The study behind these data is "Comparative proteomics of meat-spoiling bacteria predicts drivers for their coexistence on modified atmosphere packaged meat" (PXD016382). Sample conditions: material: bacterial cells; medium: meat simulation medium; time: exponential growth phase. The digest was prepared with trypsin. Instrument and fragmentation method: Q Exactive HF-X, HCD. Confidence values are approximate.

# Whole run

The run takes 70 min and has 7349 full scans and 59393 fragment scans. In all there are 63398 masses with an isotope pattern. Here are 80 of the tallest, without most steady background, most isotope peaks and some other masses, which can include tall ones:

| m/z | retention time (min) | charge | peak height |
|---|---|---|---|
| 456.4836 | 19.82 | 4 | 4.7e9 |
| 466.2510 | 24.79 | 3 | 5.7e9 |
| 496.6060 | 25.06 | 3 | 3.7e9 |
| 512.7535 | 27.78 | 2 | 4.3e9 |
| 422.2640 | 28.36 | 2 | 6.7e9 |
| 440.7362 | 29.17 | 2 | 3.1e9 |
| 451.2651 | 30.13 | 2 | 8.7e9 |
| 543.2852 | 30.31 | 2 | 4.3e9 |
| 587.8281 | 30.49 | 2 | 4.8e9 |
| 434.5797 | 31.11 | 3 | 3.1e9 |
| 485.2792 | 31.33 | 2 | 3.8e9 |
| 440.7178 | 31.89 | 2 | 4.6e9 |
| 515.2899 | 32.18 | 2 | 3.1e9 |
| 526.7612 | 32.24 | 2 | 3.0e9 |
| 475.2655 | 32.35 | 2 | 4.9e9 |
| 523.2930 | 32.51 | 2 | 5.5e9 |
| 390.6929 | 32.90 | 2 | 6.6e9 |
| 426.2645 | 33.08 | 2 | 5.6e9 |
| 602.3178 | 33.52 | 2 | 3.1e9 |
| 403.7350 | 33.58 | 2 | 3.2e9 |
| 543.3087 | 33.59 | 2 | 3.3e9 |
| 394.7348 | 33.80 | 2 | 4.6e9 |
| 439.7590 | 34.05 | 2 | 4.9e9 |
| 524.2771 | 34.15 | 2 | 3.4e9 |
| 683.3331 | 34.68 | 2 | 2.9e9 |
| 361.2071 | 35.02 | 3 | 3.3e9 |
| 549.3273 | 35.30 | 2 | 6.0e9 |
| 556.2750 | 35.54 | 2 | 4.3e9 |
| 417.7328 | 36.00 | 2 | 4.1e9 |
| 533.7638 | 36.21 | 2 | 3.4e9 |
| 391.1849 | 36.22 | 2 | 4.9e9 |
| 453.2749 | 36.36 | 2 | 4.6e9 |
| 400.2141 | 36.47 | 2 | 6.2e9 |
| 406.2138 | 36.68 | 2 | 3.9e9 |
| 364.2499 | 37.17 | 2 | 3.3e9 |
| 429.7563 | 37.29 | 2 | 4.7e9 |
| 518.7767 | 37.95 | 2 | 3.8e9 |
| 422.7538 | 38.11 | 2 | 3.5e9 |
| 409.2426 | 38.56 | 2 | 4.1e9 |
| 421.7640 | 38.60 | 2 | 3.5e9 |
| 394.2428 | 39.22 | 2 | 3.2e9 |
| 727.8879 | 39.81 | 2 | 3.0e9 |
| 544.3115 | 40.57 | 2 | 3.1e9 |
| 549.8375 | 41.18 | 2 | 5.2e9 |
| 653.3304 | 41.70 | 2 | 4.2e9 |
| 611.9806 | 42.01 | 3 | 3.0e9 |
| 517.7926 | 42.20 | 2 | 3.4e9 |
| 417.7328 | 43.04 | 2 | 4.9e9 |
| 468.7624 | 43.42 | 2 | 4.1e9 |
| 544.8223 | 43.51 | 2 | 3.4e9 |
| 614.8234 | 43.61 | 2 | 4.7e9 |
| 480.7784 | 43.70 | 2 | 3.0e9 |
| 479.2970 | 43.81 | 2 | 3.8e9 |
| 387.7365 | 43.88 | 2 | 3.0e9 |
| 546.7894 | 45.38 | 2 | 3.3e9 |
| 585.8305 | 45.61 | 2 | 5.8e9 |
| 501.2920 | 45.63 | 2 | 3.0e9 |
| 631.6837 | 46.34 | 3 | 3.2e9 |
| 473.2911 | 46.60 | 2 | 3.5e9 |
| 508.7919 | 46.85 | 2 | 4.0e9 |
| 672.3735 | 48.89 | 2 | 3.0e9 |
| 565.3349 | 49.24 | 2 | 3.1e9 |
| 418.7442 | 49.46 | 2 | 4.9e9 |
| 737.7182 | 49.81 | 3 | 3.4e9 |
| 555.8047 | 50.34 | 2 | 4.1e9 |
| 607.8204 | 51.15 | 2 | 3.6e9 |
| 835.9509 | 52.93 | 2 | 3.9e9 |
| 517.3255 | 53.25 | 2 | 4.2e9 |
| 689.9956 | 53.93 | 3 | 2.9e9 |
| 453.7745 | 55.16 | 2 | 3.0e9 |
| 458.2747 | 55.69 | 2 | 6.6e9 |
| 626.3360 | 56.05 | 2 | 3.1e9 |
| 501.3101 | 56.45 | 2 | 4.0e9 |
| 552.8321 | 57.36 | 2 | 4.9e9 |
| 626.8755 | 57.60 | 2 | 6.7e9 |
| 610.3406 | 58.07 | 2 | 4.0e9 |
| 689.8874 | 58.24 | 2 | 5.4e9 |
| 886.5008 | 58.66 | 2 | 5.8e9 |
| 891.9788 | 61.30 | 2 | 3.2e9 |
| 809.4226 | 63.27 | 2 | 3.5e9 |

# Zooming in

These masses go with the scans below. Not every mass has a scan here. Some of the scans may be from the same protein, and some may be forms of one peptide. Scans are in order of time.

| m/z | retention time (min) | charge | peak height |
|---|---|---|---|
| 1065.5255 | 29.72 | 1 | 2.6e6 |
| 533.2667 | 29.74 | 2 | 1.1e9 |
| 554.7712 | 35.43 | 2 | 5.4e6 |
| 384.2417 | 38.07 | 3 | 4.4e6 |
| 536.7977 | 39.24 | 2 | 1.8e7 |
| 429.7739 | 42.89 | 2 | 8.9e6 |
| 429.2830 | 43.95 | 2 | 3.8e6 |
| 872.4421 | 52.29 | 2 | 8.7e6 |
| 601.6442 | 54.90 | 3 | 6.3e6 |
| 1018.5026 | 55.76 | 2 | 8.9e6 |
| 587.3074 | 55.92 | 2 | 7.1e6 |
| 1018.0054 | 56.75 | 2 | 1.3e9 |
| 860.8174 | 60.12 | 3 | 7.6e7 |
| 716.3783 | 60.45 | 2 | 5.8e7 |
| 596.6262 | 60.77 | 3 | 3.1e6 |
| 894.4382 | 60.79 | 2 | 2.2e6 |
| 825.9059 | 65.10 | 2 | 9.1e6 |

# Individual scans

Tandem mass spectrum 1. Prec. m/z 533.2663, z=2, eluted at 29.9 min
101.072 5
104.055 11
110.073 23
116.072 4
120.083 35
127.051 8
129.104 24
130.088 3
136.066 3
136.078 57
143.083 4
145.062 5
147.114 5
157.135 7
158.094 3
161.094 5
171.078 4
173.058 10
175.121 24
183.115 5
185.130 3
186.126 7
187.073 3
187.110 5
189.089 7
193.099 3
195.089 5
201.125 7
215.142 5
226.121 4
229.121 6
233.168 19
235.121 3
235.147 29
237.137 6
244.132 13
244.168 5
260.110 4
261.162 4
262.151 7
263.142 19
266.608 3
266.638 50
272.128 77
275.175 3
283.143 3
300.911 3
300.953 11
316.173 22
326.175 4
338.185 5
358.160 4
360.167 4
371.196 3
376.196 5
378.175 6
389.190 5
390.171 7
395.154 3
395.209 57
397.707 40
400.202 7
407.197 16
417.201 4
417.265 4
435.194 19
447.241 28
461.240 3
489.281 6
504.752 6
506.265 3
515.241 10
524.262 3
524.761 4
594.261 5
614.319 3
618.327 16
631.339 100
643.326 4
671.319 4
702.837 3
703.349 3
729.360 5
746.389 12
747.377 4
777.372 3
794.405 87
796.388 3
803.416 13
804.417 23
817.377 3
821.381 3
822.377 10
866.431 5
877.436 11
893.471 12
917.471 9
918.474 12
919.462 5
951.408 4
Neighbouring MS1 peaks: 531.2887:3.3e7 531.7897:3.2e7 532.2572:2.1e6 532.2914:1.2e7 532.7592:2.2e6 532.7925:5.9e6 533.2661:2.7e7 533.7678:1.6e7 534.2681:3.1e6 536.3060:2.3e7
Proposed peptide: GDVYVHGYR
Reliability: high
Lower-ranked matches: n/a
Source protein: Phosphoketolase family protein (C122C_1576, A0A9Q3SWF7)
Peak labels:
- y1, 175.121
- y2, 338.185
- y3, 395.209
- y4^2, 266.638
- y5, 631.339
- y5^2, 316.173
- y6, 794.405
- y6^2, 397.707
- y7, 893.471
- y7^2, 447.241
- y8^2, 504.752
- b2, 173.058
- b3, 272.128
- b4, 435.194
- b6, 671.319
- y1-17, 158.094
- y4-17, 515.241
- y6-17, 777.372
- y6-17^2, 389.190
- a2, 145.062
- a3, 244.132
- a4, 407.197
- a6, 643.326
- precursor-18^2, 524.262
- int. HG, 195.089
- int. VY-28, 235.147
- int. VH, 237.137
- int. VY, 263.142
- int. YVH, 400.202
- immonium H, 110.073
- immonium Y, 136.078

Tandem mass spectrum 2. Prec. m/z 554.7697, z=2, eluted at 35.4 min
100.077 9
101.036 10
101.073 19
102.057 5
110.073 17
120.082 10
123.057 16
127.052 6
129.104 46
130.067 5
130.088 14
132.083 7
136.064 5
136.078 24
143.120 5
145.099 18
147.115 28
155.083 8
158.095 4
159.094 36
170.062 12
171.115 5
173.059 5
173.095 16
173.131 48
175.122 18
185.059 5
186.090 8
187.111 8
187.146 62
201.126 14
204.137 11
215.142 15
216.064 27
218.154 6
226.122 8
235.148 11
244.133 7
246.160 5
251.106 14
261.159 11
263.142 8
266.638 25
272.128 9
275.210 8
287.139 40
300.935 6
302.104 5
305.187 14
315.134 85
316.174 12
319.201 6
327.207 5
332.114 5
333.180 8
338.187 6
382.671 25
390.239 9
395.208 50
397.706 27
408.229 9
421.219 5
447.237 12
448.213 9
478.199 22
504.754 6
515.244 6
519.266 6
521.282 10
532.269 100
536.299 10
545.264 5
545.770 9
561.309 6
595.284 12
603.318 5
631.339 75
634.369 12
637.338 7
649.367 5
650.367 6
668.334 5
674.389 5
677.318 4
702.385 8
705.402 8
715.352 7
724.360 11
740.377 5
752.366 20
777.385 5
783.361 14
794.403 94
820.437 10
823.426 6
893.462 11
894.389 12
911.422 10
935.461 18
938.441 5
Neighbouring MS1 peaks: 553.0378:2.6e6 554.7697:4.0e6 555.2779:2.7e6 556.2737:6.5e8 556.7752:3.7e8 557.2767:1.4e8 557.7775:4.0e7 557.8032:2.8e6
Against scan 1, this peptide measures about 43.01 Da heavier. Recurring here: that scan's y3, y4^2, y5, y5^2, y6, y6^2, y7^2 and y8^2. Moved by the same mass: scan 1's b2 to 216.064, b3 to 315.134, b4 to 478.199.
Proposed peptide: (carb)-GDVYVHGYR
Reliability: fairly high
Lower-ranked matches: n/a
Source protein: Phosphoketolase family protein (C122C_1576, A0A9Q3SWF7)
Peak labels:
- y1, 175.122
- y2, 338.187
- y3, 395.208
- y4, 532.269
- y4^2, 266.638
- y5, 631.339
- y5^2, 316.174
- y6, 794.403
- y6^2, 397.706
- y7^2, 447.237
- y8^2, 504.754
- b1, 101.036
- b2, 216.064
- b3, 315.134
- b4, 478.199
- y1-17, 158.095
- y4-17, 515.244
- a3, 287.139
- int. VY-28, 235.148
- int. VY, 263.142
- immonium H, 110.073
- immonium Y, 136.078

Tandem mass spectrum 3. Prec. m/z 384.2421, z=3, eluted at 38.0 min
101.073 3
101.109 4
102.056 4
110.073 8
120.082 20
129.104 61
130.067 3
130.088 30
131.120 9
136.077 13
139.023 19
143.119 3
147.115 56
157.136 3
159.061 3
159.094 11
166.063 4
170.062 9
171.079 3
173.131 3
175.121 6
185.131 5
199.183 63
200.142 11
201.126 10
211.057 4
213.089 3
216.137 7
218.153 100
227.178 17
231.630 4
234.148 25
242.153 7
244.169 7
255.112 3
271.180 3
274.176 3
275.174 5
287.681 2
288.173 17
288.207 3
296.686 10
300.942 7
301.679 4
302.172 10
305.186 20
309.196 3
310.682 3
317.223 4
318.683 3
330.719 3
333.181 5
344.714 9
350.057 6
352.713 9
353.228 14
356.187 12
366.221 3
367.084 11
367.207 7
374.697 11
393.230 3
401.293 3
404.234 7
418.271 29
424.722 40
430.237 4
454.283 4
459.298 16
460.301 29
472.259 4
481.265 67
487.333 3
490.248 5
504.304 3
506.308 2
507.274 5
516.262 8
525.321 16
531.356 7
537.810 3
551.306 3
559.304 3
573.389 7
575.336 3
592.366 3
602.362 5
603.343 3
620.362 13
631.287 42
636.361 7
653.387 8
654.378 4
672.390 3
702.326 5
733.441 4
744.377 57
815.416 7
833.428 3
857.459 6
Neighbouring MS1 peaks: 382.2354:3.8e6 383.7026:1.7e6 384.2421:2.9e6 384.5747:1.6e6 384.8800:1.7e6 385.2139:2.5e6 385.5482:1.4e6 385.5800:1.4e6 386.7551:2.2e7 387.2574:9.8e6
Proposed peptide: (fo)-HKVNLIIASK
Reliability: medium
Lower-ranked matches: HK(fo)VNLIIASK, very low
Source protein: Phosphoketolase family protein (C122C_1576, A0A9Q3SWF7), if the peptide is right
Peak labels for the leading candidate:
- y1, 147.115
- y2, 234.148
- y3, 305.186
- y4, 418.271
- y5, 531.356
- b1, 166.063
- b3, 393.230
- b4, 507.274
- b5, 620.362
- b5^2, 310.682
- b6, 733.441
- y1-18, 129.104
- y1-17, 130.088
- y2-18, 216.137
- y4-17^2, 201.126
- b4-17, 490.248
- b5-18^2, 301.679
- b5-17^2, 302.172
- a5, 592.366
- immonium K, 101.109
- immonium H, 110.073

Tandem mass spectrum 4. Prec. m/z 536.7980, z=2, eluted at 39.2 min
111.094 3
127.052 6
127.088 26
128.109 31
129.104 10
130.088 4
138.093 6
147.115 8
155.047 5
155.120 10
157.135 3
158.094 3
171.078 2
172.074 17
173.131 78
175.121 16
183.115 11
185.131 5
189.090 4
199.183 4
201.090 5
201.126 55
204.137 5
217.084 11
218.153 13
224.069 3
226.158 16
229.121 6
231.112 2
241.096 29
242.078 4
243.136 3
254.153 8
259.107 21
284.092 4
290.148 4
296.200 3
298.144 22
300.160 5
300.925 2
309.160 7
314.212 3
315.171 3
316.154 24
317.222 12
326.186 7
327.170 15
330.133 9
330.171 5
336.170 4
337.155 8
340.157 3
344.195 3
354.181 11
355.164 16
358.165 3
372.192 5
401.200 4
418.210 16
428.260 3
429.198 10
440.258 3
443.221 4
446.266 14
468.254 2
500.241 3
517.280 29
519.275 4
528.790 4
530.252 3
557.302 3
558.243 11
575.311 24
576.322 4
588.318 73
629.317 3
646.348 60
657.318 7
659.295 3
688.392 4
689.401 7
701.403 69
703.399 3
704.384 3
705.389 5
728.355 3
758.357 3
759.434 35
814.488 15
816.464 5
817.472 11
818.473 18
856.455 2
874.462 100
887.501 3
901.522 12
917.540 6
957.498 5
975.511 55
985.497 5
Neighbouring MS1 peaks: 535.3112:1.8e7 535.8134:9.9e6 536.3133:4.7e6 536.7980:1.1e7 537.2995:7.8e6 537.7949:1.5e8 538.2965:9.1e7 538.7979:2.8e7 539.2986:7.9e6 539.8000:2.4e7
Proposed peptide: GNSLLAVQDR
Reliability: high
Lower-ranked matches: n/a
Source protein: Phosphoketolase family protein (C122C_1576, A0A9Q3SWF7)
Peak labels:
- y1, 175.121
- y2, 290.148
- y3, 418.210
- y4, 517.280
- y5, 588.318
- y6, 701.403
- y7, 814.488
- y8, 901.522
- b2, 172.074
- b3, 259.107
- b4, 372.192
- y1-17, 158.094
- b2-17, 155.047
- b3-18, 241.096
- b3-17, 242.078
- b4-18, 354.181
- b4-17, 355.164
- b5-17, 468.254
- a3, 231.112
- a4, 344.195
- int. SLL-18, 296.200
- int. SLL, 314.212
- int. NSL, 315.171

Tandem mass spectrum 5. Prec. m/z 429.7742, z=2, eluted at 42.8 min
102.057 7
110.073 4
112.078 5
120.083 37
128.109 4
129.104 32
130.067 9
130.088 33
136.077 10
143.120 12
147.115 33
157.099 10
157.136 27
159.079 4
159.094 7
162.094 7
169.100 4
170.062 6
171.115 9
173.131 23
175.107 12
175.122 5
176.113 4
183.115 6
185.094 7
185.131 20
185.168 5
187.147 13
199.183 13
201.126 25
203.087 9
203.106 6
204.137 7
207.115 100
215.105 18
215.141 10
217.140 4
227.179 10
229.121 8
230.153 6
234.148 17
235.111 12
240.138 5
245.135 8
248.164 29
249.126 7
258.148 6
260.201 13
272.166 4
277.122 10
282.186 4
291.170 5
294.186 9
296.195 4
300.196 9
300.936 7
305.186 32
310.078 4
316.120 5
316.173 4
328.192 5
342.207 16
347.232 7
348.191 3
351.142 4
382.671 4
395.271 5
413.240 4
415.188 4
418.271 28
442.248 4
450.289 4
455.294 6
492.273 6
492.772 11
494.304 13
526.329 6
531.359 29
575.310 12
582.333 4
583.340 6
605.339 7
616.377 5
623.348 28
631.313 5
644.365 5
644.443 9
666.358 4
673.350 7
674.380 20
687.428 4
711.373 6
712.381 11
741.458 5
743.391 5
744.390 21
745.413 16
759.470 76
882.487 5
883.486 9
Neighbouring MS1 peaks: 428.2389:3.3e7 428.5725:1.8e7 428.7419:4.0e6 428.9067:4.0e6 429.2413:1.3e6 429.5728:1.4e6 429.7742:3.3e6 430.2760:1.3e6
Proposed peptide: VN(deam)LIIASK
Reliability: high
Lower-ranked matches: n/a
Source protein: Phosphoketolase family protein (C122C_1576, A0A9Q3SWF7)
Peak labels:
- y1, 147.115
- y2, 234.148
- y3, 305.186
- y4, 418.271
- y5, 531.359
- y6, 644.443
- y7, 759.470
- b2, 215.105
- b3, 328.192
- y1-18, 129.104
- y1-17, 130.088
- y4-17^2, 201.126
- y7-18, 741.458
- a3, 300.196
- int. IAS, 272.166
- int. N(deam)LI, 342.207
- int. N(deam)LII, 455.294

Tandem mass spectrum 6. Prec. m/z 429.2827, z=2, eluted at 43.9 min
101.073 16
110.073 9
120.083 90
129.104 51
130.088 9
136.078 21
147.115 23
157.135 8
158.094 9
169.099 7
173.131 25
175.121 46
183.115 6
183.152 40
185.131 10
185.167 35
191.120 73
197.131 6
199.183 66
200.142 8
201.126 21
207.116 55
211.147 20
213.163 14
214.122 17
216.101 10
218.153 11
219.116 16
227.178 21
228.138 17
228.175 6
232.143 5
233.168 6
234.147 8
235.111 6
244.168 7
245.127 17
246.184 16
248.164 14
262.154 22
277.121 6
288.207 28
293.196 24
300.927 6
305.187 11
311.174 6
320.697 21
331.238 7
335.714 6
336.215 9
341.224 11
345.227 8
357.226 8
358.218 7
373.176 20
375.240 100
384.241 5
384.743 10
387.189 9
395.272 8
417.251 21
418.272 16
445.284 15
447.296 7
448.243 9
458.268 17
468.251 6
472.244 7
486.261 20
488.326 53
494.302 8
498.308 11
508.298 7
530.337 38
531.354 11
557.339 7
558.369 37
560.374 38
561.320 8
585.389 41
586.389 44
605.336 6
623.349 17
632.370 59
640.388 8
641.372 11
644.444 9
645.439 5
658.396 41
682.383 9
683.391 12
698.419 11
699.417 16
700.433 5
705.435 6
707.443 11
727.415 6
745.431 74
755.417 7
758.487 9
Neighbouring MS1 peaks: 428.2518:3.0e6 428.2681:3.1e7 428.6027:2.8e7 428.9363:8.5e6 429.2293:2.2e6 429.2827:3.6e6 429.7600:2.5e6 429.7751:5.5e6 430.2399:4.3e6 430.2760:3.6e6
Against scan 5, this peptide measures about 0.98 Da lighter. Shared peaks include that scan's y1, y2, y3, y4, y5 and y6. Shifted by that mass: scan 5's b2 to 214.122, y7 to 758.487.
Proposed peptide: VNLIIASK
Reliability: fairly high
Lower-ranked matches: n/a
Source protein: Phosphoketolase family protein (C122C_1576, A0A9Q3SWF7)
Peak labels:
- y1, 147.115
- y2, 234.147
- y3, 305.187
- y4, 418.272
- y5, 531.354
- y6, 644.444
- y7, 758.487
- b2, 214.122
- y1-18, 129.104
- y1-17, 130.088
- y4-17^2, 201.126

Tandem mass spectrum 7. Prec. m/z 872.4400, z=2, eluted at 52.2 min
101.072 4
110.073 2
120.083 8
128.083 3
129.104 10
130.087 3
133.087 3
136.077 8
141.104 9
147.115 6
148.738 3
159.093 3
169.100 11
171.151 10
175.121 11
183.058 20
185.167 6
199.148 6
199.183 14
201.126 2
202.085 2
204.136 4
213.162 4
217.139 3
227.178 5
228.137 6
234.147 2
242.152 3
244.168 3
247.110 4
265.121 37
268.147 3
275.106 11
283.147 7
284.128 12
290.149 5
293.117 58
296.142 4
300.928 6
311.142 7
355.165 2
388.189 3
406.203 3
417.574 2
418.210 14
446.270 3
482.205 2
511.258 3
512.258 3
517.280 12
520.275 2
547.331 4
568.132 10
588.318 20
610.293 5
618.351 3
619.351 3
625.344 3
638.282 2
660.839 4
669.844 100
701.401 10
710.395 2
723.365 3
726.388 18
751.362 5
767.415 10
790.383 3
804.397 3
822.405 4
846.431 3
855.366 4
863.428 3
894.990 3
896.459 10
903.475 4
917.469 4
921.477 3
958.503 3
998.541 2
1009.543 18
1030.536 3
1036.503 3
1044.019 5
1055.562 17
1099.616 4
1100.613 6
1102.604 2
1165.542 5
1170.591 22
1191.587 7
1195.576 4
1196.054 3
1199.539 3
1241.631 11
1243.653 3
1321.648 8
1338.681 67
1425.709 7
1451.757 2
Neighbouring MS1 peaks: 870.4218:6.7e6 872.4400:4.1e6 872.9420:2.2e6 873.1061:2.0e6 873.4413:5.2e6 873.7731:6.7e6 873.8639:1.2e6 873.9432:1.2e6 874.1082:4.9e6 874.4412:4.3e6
Compared with scan 4, the neutral mass is about 671.28 Da heavier. The peaks in common include scan 4's y1, y2, y3, y4, y5 and y6.
Proposed peptide: EYLPADGN(-nh3)SLLAVQDR
Reliability: medium
Lower-ranked matches: n/a
Source protein: Phosphoketolase family protein (C122C_1576, A0A9Q3SWF7), if the peptide is right
Peak labels:
- y1, 175.121
- y2, 290.149
- y3, 418.210
- y4, 517.280
- y5, 588.318
- y6, 701.401
- y9, 998.541
- y10, 1055.562
- y11, 1170.591
- y12, 1241.631
- y13, 1338.681
- y13^2, 669.844
- y14, 1451.757
- y14^2, 726.388
- b2, 293.117
- b3, 406.203
- y13-17, 1321.648
- y13-18^2, 660.839
- b2-18, 275.106
- b3-18, 388.189
- a2, 265.121
- int. PA-28, 141.104
- int. PA, 169.100
- int. LL-28, 199.183
- int. SL, 201.126
- int. LL, 227.178
- int. VQ, 228.137
- int. PAD, 284.128
- int. GN(-nh3)SL, 355.165
- immonium Q, 101.072
- immonium Y, 136.077

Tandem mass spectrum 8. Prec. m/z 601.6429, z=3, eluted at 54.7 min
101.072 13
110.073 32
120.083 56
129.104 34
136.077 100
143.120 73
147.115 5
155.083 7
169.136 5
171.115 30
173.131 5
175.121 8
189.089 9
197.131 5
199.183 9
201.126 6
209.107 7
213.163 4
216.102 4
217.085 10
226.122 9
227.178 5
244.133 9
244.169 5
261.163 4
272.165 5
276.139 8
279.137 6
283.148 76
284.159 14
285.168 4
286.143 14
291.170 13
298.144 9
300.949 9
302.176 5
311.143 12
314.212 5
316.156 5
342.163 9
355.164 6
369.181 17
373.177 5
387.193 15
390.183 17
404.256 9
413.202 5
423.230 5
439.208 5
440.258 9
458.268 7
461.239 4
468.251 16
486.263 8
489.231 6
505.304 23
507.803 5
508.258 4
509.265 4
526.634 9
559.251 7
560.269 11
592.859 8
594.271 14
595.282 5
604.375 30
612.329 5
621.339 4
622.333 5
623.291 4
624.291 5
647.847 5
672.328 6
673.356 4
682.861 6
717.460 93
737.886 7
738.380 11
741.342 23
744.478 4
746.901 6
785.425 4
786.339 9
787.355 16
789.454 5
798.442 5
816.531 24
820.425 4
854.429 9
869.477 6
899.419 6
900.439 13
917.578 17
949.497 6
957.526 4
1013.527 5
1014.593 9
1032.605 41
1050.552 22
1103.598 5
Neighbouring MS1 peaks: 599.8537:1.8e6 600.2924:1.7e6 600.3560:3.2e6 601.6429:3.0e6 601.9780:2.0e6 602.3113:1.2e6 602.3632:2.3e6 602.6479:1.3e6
Proposed peptide: YFQADKPVIFGFHAY
Reliability: high
Lower-ranked matches: n/a
Source protein: Phosphoketolase family protein (C122C_1576, A0A9Q3SWF7)
Peak labels:
- y3, 390.183
- y5, 594.271
- y6, 741.342
- y7, 854.429
- y9, 1050.552
- y12^2, 682.861
- y14^2, 820.425
- b2, 311.143
- b3, 439.208
- b8, 949.497
- y13-18^2, 737.886
- y13-17^2, 738.380
- a2, 283.148
- int. GFH, 342.163
- int. DKPV, 440.258
- int. FGFH, 489.231
- immonium Q, 101.072
- immonium H, 110.073
- immonium F, 120.083
- immonium Y, 136.077

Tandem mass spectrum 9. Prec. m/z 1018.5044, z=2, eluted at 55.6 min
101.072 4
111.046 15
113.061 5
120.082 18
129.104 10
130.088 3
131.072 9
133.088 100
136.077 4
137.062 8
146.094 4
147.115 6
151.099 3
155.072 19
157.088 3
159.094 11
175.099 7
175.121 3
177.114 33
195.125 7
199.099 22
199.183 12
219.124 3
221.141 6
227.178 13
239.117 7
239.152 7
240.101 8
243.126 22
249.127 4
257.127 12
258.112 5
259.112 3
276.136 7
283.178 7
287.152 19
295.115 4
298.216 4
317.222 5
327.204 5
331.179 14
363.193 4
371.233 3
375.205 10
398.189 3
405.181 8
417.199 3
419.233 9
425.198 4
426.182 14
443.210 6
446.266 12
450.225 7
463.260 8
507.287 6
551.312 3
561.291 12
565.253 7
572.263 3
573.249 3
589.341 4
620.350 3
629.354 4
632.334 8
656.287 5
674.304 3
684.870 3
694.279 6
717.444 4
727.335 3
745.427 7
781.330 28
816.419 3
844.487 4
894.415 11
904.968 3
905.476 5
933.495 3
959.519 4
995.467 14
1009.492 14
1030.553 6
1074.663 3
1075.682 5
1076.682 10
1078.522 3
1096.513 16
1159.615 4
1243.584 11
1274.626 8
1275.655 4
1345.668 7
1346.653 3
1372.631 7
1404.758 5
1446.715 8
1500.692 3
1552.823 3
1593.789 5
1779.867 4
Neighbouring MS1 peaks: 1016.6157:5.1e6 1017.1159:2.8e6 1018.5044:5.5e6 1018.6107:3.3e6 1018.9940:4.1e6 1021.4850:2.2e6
Proposed peptide: QQWFTADEADVLAN(deam)EGLK
Reliability: fairly high
Lower-ranked matches: n/a
Source protein: Phosphoketolase family protein (C122C_1576, A0A9Q3SWF7)
Peak labels:
- y1, 147.115
- y3, 317.222
- y4, 446.266
- y5, 561.291
- y6, 632.334
- y7, 745.427
- y8, 844.487
- y9, 959.519
- y10, 1030.553
- y12, 1274.626
- y13, 1345.668
- y14, 1446.715
- y15, 1593.789
- y16, 1779.867
- b2, 257.127
- b3, 443.210
- y1-18, 129.104
- y1-17, 130.088
- b2-18, 239.117
- b2-17, 240.101
- b3-18, 425.198
- b3-17, 426.182
- b4-18, 572.263
- b4-17, 573.249
- b5-17, 674.304
- a1, 101.072
- precursor-18^2, 1009.492
- immonium F, 120.082
- immonium W, 159.094

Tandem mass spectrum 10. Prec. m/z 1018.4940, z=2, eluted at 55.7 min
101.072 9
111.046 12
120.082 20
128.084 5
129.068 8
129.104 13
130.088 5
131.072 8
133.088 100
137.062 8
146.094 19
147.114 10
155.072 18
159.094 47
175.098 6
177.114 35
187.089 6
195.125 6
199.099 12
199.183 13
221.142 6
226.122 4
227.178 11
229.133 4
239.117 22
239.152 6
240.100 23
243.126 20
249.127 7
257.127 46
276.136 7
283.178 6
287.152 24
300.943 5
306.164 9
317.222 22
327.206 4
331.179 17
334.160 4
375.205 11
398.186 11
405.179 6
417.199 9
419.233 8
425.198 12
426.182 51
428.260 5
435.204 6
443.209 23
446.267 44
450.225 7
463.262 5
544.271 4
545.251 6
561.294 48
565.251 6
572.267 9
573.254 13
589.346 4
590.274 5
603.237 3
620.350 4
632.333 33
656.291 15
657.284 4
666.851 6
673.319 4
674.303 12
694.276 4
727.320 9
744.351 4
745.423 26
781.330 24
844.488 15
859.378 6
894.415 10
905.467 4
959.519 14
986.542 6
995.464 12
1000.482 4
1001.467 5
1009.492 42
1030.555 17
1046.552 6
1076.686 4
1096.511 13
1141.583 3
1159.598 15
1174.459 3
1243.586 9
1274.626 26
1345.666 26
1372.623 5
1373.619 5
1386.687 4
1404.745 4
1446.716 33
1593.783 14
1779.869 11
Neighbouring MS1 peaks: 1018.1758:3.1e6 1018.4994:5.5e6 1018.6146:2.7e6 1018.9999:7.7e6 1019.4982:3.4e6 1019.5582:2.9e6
Same precursor as scan 9 and at about the same time. The peaks in common include scan 9's y8, y9, y10, y12, y13, y14, y15 and y16.
Proposed peptide: QQWFTADEADVLAN(deam)EGLK
Reliability: high
Lower-ranked matches: n/a
Source protein: Phosphoketolase family protein (C122C_1576, A0A9Q3SWF7)
Peak labels:
- y1, 147.114
- y3, 317.222
- y4, 446.267
- y5, 561.294
- y6, 632.333
- y7, 745.423
- y8, 844.488
- y9, 959.519
- y10, 1030.555
- y11, 1159.598
- y12, 1274.626
- y13, 1345.666
- y14, 1446.716
- y15, 1593.783
- y16, 1779.869
- b2, 257.127
- b3, 443.209
- b4, 590.274
- y1-18, 129.104
- y1-17, 130.088
- y4-18, 428.260
- y5-17, 544.271
- y11-18, 1141.583
- b2-18, 239.117
- b2-17, 240.100
- b3-18, 425.198
- b3-17, 426.182
- b4-18, 572.267
- b4-17, 573.254
- b5-18, 673.319
- b5-17, 674.303
- b6-18, 744.351
- b7-18, 859.378
- a1, 101.072
- a2, 229.133
- precursor-18^2, 1009.492
- int. FT, 249.127
- int. WF-28, 306.164
- int. WF, 334.160
- immonium F, 120.082
- immonium W, 159.094

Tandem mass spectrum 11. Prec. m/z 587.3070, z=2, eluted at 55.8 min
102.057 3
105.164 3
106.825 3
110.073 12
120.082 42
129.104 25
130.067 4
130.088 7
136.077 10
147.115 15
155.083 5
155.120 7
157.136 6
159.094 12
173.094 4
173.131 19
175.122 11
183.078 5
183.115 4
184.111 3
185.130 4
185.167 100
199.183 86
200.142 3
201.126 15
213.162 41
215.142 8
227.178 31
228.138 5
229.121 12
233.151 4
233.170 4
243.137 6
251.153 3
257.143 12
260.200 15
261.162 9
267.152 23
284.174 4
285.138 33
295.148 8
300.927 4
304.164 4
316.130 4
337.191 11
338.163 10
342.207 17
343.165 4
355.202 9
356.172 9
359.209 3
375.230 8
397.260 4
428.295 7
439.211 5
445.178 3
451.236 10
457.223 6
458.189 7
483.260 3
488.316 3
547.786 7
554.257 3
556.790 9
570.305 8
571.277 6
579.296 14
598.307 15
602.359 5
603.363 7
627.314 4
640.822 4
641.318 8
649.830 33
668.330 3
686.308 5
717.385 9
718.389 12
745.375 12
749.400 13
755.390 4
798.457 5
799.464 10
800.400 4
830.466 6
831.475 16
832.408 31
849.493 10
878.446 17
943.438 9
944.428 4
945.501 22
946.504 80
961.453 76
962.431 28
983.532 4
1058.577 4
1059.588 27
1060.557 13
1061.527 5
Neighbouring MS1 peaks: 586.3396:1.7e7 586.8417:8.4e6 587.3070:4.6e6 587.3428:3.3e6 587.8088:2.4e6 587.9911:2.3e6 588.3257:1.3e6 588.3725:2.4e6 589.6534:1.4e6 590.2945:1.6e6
Proposed peptide: LVESFFFER
Reliability: high
Lower-ranked matches: n/a
Source protein: Phosphoketolase family protein (C122C_1576, A0A9Q3SWF7)
Peak labels:
- y1, 175.122
- y2, 304.164
- y3, 451.236
- y4, 598.307
- y5, 745.375
- y6, 832.408
- y7, 961.453
- b2, 213.162
- b3, 342.207
- y7-18, 943.438
- y7-17, 944.428
- a2, 185.167
- immonium E, 102.057
- immonium F, 120.082

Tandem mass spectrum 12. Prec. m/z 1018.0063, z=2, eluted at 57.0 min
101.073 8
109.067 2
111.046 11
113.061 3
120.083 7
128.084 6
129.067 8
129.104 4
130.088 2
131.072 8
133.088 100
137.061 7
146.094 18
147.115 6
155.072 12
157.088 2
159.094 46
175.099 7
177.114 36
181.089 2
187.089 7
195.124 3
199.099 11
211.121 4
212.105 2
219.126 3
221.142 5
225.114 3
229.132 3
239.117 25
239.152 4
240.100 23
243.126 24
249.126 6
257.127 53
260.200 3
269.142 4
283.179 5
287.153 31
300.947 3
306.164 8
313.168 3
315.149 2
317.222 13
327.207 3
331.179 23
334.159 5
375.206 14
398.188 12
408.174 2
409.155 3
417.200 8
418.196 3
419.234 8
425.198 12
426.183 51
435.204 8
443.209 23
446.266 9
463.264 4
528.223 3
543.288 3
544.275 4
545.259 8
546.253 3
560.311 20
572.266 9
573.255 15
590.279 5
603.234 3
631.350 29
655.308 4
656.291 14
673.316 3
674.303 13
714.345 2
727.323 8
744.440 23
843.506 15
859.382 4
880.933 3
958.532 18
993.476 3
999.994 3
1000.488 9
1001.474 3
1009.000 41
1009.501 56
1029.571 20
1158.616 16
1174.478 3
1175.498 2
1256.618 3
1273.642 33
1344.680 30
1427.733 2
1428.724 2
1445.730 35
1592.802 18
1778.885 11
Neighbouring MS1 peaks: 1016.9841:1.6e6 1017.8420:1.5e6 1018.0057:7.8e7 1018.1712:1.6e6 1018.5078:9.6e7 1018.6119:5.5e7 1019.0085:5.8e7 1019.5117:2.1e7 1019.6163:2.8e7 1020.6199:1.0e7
Against scan 10, this peptide measures about 0.98 Da lighter. Shared peaks include scan 10's b2, b3, b4, y1, y3 and y4. Moved by the same mass: scan 10's y5 to 560.311, y6 to 631.350, y7 to 744.440, y8 to 843.506, y9 to 958.532.
Proposed peptide: QQWFTADEADVLANEGLK
Reliability: high
Lower-ranked matches: n/a
Source protein: Phosphoketolase family protein (C122C_1576, A0A9Q3SWF7)
Peak labels:
- y1, 147.115
- y2, 260.200
- y3, 317.222
- y4, 446.266
- y5, 560.311
- y6, 631.350
- y7, 744.440
- y8, 843.506
- y9, 958.532
- y10, 1029.571
- y11, 1158.616
- y12, 1273.642
- y13, 1344.680
- y14, 1445.730
- y15, 1592.802
- y16, 1778.885
- b2, 257.127
- b3, 443.209
- b4, 590.279
- y1-18, 129.104
- y1-17, 130.088
- y5-17, 543.288
- y12-17, 1256.618
- y16-18^2, 880.933
- b2-18, 239.117
- b2-17, 240.100
- b3-18, 425.198
- b3-17, 426.183
- b4-18, 572.266
- b4-17, 573.255
- b5-18, 673.316
- b5-17, 674.303
- b7-18, 859.382
- a1, 101.073
- a2, 229.132
- precursor-18^2, 1009.000
- precursor-17^2, 1009.501
- int. FT, 249.126
- int. QW-28, 287.153
- int. WF-28, 306.164
- int. QW, 315.149
- int. WF, 334.159
- immonium F, 120.083
- immonium W, 159.094

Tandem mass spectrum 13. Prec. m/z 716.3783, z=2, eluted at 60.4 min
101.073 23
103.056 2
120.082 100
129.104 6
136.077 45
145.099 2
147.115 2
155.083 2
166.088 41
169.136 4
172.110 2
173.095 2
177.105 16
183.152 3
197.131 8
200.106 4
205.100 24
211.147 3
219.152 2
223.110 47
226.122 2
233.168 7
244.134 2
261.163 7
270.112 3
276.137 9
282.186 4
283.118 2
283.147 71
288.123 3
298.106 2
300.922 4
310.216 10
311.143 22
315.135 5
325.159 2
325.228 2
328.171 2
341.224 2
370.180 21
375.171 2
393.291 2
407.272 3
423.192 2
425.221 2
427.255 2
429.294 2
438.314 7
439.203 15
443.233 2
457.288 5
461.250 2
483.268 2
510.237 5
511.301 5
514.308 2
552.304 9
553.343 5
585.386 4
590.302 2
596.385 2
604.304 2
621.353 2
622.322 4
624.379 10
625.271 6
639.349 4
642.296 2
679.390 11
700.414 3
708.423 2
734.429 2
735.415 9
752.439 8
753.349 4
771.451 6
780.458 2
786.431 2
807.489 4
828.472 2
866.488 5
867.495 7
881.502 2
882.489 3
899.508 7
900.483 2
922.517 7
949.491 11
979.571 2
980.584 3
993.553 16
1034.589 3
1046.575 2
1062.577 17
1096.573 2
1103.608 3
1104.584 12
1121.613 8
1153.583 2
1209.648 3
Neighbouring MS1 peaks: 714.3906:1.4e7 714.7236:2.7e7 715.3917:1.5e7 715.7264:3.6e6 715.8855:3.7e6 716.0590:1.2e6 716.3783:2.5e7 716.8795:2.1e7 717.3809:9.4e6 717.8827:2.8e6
Against scan 8, this peptide measures about 371.16 Da lighter. The peaks in common include scan 8's b2, b3 and b8. Moved by the same mass: that scan's y5 to 223.110 (y2 here), y6 to 370.180 (y3 here), y7 to 483.268 (y4 here), y9 to 679.390 (y6 here).
Proposed peptide: YFQADKPVIFGF
Reliability: high
Lower-ranked matches: n/a
Source protein: Phosphoketolase family protein (C122C_1576, A0A9Q3SWF7)
Peak labels:
- y1, 166.088
- y2, 223.110
- y3, 370.180
- y4, 483.268
- y6, 679.390
- y7, 807.489
- y8, 922.517
- y9, 993.553
- y10, 1121.613
- b2, 311.143
- b3, 439.203
- b4, 510.237
- b5, 625.271
- b8, 949.491
- b9, 1062.577
- b10, 1209.648
- y2-18, 205.100
- y10-18, 1103.608
- y10-17, 1104.584
- y10-18^2, 552.304
- a2, 283.147
- int. PV-28, 169.136
- int. QA-28, 172.110
- int. PV, 197.131
- int. QA, 200.106
- int. IF-28, 233.168
- int. DK, 244.134
- int. IF, 261.163
- int. FQ, 276.137
- int. PVI, 310.216
- int. QAD, 315.135
- int. KPV, 325.228
- int. KPVI, 438.314
- int. QADK, 443.233
- int. PVIF, 457.288
- int. PVIFG, 514.308
- immonium Q, 101.073
- immonium F, 120.082
- immonium Y, 136.077

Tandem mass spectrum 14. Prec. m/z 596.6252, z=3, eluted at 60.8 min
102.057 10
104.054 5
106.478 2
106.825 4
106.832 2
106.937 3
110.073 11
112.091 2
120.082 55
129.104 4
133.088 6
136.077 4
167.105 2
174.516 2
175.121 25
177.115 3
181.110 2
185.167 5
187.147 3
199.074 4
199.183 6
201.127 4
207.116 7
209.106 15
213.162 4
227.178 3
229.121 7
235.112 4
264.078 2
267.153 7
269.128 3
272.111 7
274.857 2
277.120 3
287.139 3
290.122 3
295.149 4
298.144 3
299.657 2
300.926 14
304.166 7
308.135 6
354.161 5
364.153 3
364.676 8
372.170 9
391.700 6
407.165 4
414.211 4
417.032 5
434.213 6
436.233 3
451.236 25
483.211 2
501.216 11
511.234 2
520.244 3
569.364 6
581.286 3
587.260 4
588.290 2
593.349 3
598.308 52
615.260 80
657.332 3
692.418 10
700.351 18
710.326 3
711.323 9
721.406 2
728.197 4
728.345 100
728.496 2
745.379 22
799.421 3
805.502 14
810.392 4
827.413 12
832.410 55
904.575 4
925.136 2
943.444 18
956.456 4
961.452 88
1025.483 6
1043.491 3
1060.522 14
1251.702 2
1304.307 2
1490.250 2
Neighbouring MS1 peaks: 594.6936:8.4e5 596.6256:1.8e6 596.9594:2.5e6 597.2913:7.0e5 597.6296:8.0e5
Compared with scan 11, the neutral mass is about 614.25 Da heavier. Shared peaks include scan 11's y1, y2, y3, y4, y5, y6 and y7. Moved by the same mass: scan 11's b2 to 827.413 (b7 here), b3 to 956.456 (b8 here).
Proposed peptide: HAYENLVESFFFER
Reliability: high
Lower-ranked matches: n/a
Source protein: Phosphoketolase family protein (C122C_1576, A0A9Q3SWF7)
Peak labels:
- y1, 175.121
- y2, 304.166
- y3, 451.236
- y4, 598.308
- y4^2, 299.657
- y5, 745.379
- y6, 832.410
- y7, 961.452
- y8, 1060.522
- b2, 209.106
- b3, 372.170
- b4, 501.216
- b5, 615.260
- b5^2, 308.135
- b6, 728.345
- b6^2, 364.676
- b7, 827.413
- b7^2, 414.211
- b8, 956.456
- b9, 1043.491
- y2-17, 287.139
- y3-17, 434.213
- y7-18, 943.444
- b3-18, 354.161
- b6-17, 711.323
- b7-17, 810.392
- b9-18, 1025.483
- a2, 181.110
- a5, 587.260
- a6, 700.351
- a7, 799.421
- int. LV-28, 185.167
- int. VE-28, 201.127
- int. AY-28, 207.116
- int. LV, 213.162
- int. VE, 229.121
- int. AY, 235.112
- int. FF-28, 267.153
- int. FE, 277.120
- int. FF, 295.149
- int. AYE, 364.153
- int. YENL, 520.244
- immonium E, 102.057
- immonium H, 110.073
- immonium F, 120.082
- immonium Y, 136.077

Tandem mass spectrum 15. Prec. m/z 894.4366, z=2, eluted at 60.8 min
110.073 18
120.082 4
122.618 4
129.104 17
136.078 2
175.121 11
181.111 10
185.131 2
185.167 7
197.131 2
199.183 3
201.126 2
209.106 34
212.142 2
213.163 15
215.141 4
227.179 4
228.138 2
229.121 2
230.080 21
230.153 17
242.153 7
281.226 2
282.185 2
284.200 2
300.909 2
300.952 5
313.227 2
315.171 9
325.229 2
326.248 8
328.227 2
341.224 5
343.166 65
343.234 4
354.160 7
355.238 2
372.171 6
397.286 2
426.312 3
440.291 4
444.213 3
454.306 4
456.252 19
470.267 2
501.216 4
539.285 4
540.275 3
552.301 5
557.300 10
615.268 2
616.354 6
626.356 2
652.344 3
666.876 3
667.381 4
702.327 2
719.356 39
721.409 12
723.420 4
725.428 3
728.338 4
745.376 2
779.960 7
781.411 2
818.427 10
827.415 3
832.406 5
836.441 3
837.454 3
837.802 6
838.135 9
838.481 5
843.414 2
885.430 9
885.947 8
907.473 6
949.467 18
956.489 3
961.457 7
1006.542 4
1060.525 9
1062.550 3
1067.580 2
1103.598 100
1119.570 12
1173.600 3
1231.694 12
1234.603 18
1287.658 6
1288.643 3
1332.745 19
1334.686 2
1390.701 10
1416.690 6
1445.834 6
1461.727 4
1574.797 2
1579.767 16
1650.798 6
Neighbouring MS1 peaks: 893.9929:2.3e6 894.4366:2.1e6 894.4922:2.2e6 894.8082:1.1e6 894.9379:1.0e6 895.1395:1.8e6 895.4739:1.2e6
The same neutral mass as scan 14, in a different charge state and at about the same time. Recurring here: scan 14's b5, b6, b7, y1, y5, y6, y7 and y8.
Proposed peptide: HAYENLVESFFFER
Reliability: high
Lower-ranked matches: n/a
Source protein: Phosphoketolase family protein (C122C_1576, A0A9Q3SWF7)
Peak labels:
- y1, 175.121
- y5, 745.376
- y6, 832.406
- y7, 961.457
- y8, 1060.525
- y9, 1173.600
- y10, 1287.658
- y11, 1416.690
- y12, 1579.767
- y13, 1650.798
- b2, 209.106
- b3, 372.171
- b4, 501.216
- b5, 615.268
- b6, 728.338
- b7, 827.415
- b3-18, 354.160
- a2, 181.111
- precursor-18^2, 885.430
- int. ENLV, 456.252
- immonium H, 110.073
- immonium F, 120.082
- immonium Y, 136.078

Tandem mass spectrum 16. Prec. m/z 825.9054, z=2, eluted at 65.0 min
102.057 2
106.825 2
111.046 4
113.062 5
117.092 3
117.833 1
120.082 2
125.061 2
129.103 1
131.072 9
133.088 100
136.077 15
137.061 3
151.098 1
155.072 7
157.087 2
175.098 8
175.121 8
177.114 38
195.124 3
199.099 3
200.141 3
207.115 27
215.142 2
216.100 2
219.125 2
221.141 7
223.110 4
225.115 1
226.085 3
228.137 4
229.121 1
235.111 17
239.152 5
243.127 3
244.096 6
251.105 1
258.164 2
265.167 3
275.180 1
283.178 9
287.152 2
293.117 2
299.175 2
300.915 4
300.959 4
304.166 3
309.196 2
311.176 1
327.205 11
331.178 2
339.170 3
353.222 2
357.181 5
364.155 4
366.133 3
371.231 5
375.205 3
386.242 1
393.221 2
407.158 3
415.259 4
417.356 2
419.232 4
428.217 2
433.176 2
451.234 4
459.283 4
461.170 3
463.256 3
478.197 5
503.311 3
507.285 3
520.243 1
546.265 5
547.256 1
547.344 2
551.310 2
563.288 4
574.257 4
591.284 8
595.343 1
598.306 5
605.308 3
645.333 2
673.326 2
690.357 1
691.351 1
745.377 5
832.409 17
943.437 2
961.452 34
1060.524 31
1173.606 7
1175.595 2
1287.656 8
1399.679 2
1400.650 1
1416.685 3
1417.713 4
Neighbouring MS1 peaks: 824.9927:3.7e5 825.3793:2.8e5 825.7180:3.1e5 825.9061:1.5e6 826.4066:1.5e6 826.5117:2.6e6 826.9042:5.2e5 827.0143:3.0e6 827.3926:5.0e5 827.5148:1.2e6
Compared with scan 14, this peptide measures about 137.06 Da lighter. Shared peaks include that scan's y1, y2, y3, y4, y5, y6, y7 and y8. Moved by the same mass: that scan's b3 to 235.111 (b2 here), b4 to 364.155 (b3 here), b5 to 478.197 (b4 here), b6 to 591.284 (b5 here), b7 to 690.357 (b6 here).
Proposed peptide: AYENLVESFFFER
Reliability: high
Lower-ranked matches: n/a
Source protein: Phosphoketolase family protein (C122C_1576, A0A9Q3SWF7)
Peak labels:
- y1, 175.121
- y2, 304.166
- y3, 451.234
- y4, 598.306
- y5, 745.377
- y6, 832.409
- y7, 961.452
- y8, 1060.524
- y9, 1173.606
- y10, 1287.656
- y11, 1416.685
- b2, 235.111
- b3, 364.155
- b4, 478.197
- b5, 591.284
- b6, 690.357
- y7-18, 943.437
- y11-17, 1399.679
- b4-17, 461.170
- b5-17, 574.257
- b6-17, 673.326
- a2, 207.115
- a5, 563.288
- int. NLV, 327.205
- int. ENL-18, 339.170
- int. ENL, 357.181
- int. YEN, 407.158
- immonium E, 102.057
- immonium F, 120.082
- immonium Y, 136.077

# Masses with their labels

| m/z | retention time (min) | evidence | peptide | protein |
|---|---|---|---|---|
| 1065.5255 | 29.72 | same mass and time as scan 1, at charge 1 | GDVYVHGYR | Phosphoketolase family protein (A0A9Q3SWF7) |
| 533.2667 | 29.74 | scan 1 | GDVYVHGYR | Phosphoketolase family protein (A0A9Q3SWF7) |
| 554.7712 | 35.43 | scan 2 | (carb)-GDVYVHGYR | Phosphoketolase family protein (A0A9Q3SWF7) |
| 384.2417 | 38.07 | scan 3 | (fo)-HKVNLIIASK (uncertain) | Phosphoketolase family protein (A0A9Q3SWF7), if the peptide is right |
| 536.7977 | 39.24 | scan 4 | GNSLLAVQDR | Phosphoketolase family protein (A0A9Q3SWF7) |
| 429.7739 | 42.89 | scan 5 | VN(deam)LIIASK | Phosphoketolase family protein (A0A9Q3SWF7) |
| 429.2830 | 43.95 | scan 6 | VNLIIASK | Phosphoketolase family protein (A0A9Q3SWF7) |
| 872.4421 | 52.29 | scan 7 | EYLPADGN(-nh3)SLLAVQDR (uncertain) | Phosphoketolase family protein (A0A9Q3SWF7), if the peptide is right |
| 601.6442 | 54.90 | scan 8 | YFQADKPVIFGFHAY | Phosphoketolase family protein (A0A9Q3SWF7) |
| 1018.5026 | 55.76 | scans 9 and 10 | QQWFTADEADVLAN(deam)EGLK | Phosphoketolase family protein (A0A9Q3SWF7) |
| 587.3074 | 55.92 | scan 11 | LVESFFFER | Phosphoketolase family protein (A0A9Q3SWF7) |
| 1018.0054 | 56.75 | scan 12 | QQWFTADEADVLANEGLK | Phosphoketolase family protein (A0A9Q3SWF7) |
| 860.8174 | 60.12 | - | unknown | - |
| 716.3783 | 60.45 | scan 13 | YFQADKPVIFGF | Phosphoketolase family protein (A0A9Q3SWF7) |
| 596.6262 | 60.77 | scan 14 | HAYENLVESFFFER | Phosphoketolase family protein (A0A9Q3SWF7) |
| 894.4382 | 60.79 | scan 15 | HAYENLVESFFFER | Phosphoketolase family protein (A0A9Q3SWF7) |
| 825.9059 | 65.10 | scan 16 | AYENLVESFFFER | Phosphoketolase family protein (A0A9Q3SWF7) |

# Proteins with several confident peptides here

- Scans 1, 2, 4, 5, 6, 8, 9, 10, 11, 12, 13, 14, 15 and 16: 9 peptides of Phosphoketolase family protein (C122C_1576, A0A9Q3SWF7). These scans cover residues 580-589, 597-604, 608-625, 702-727 and 731-739 of its 817 residues. Scans 3 and 7 may belong here too.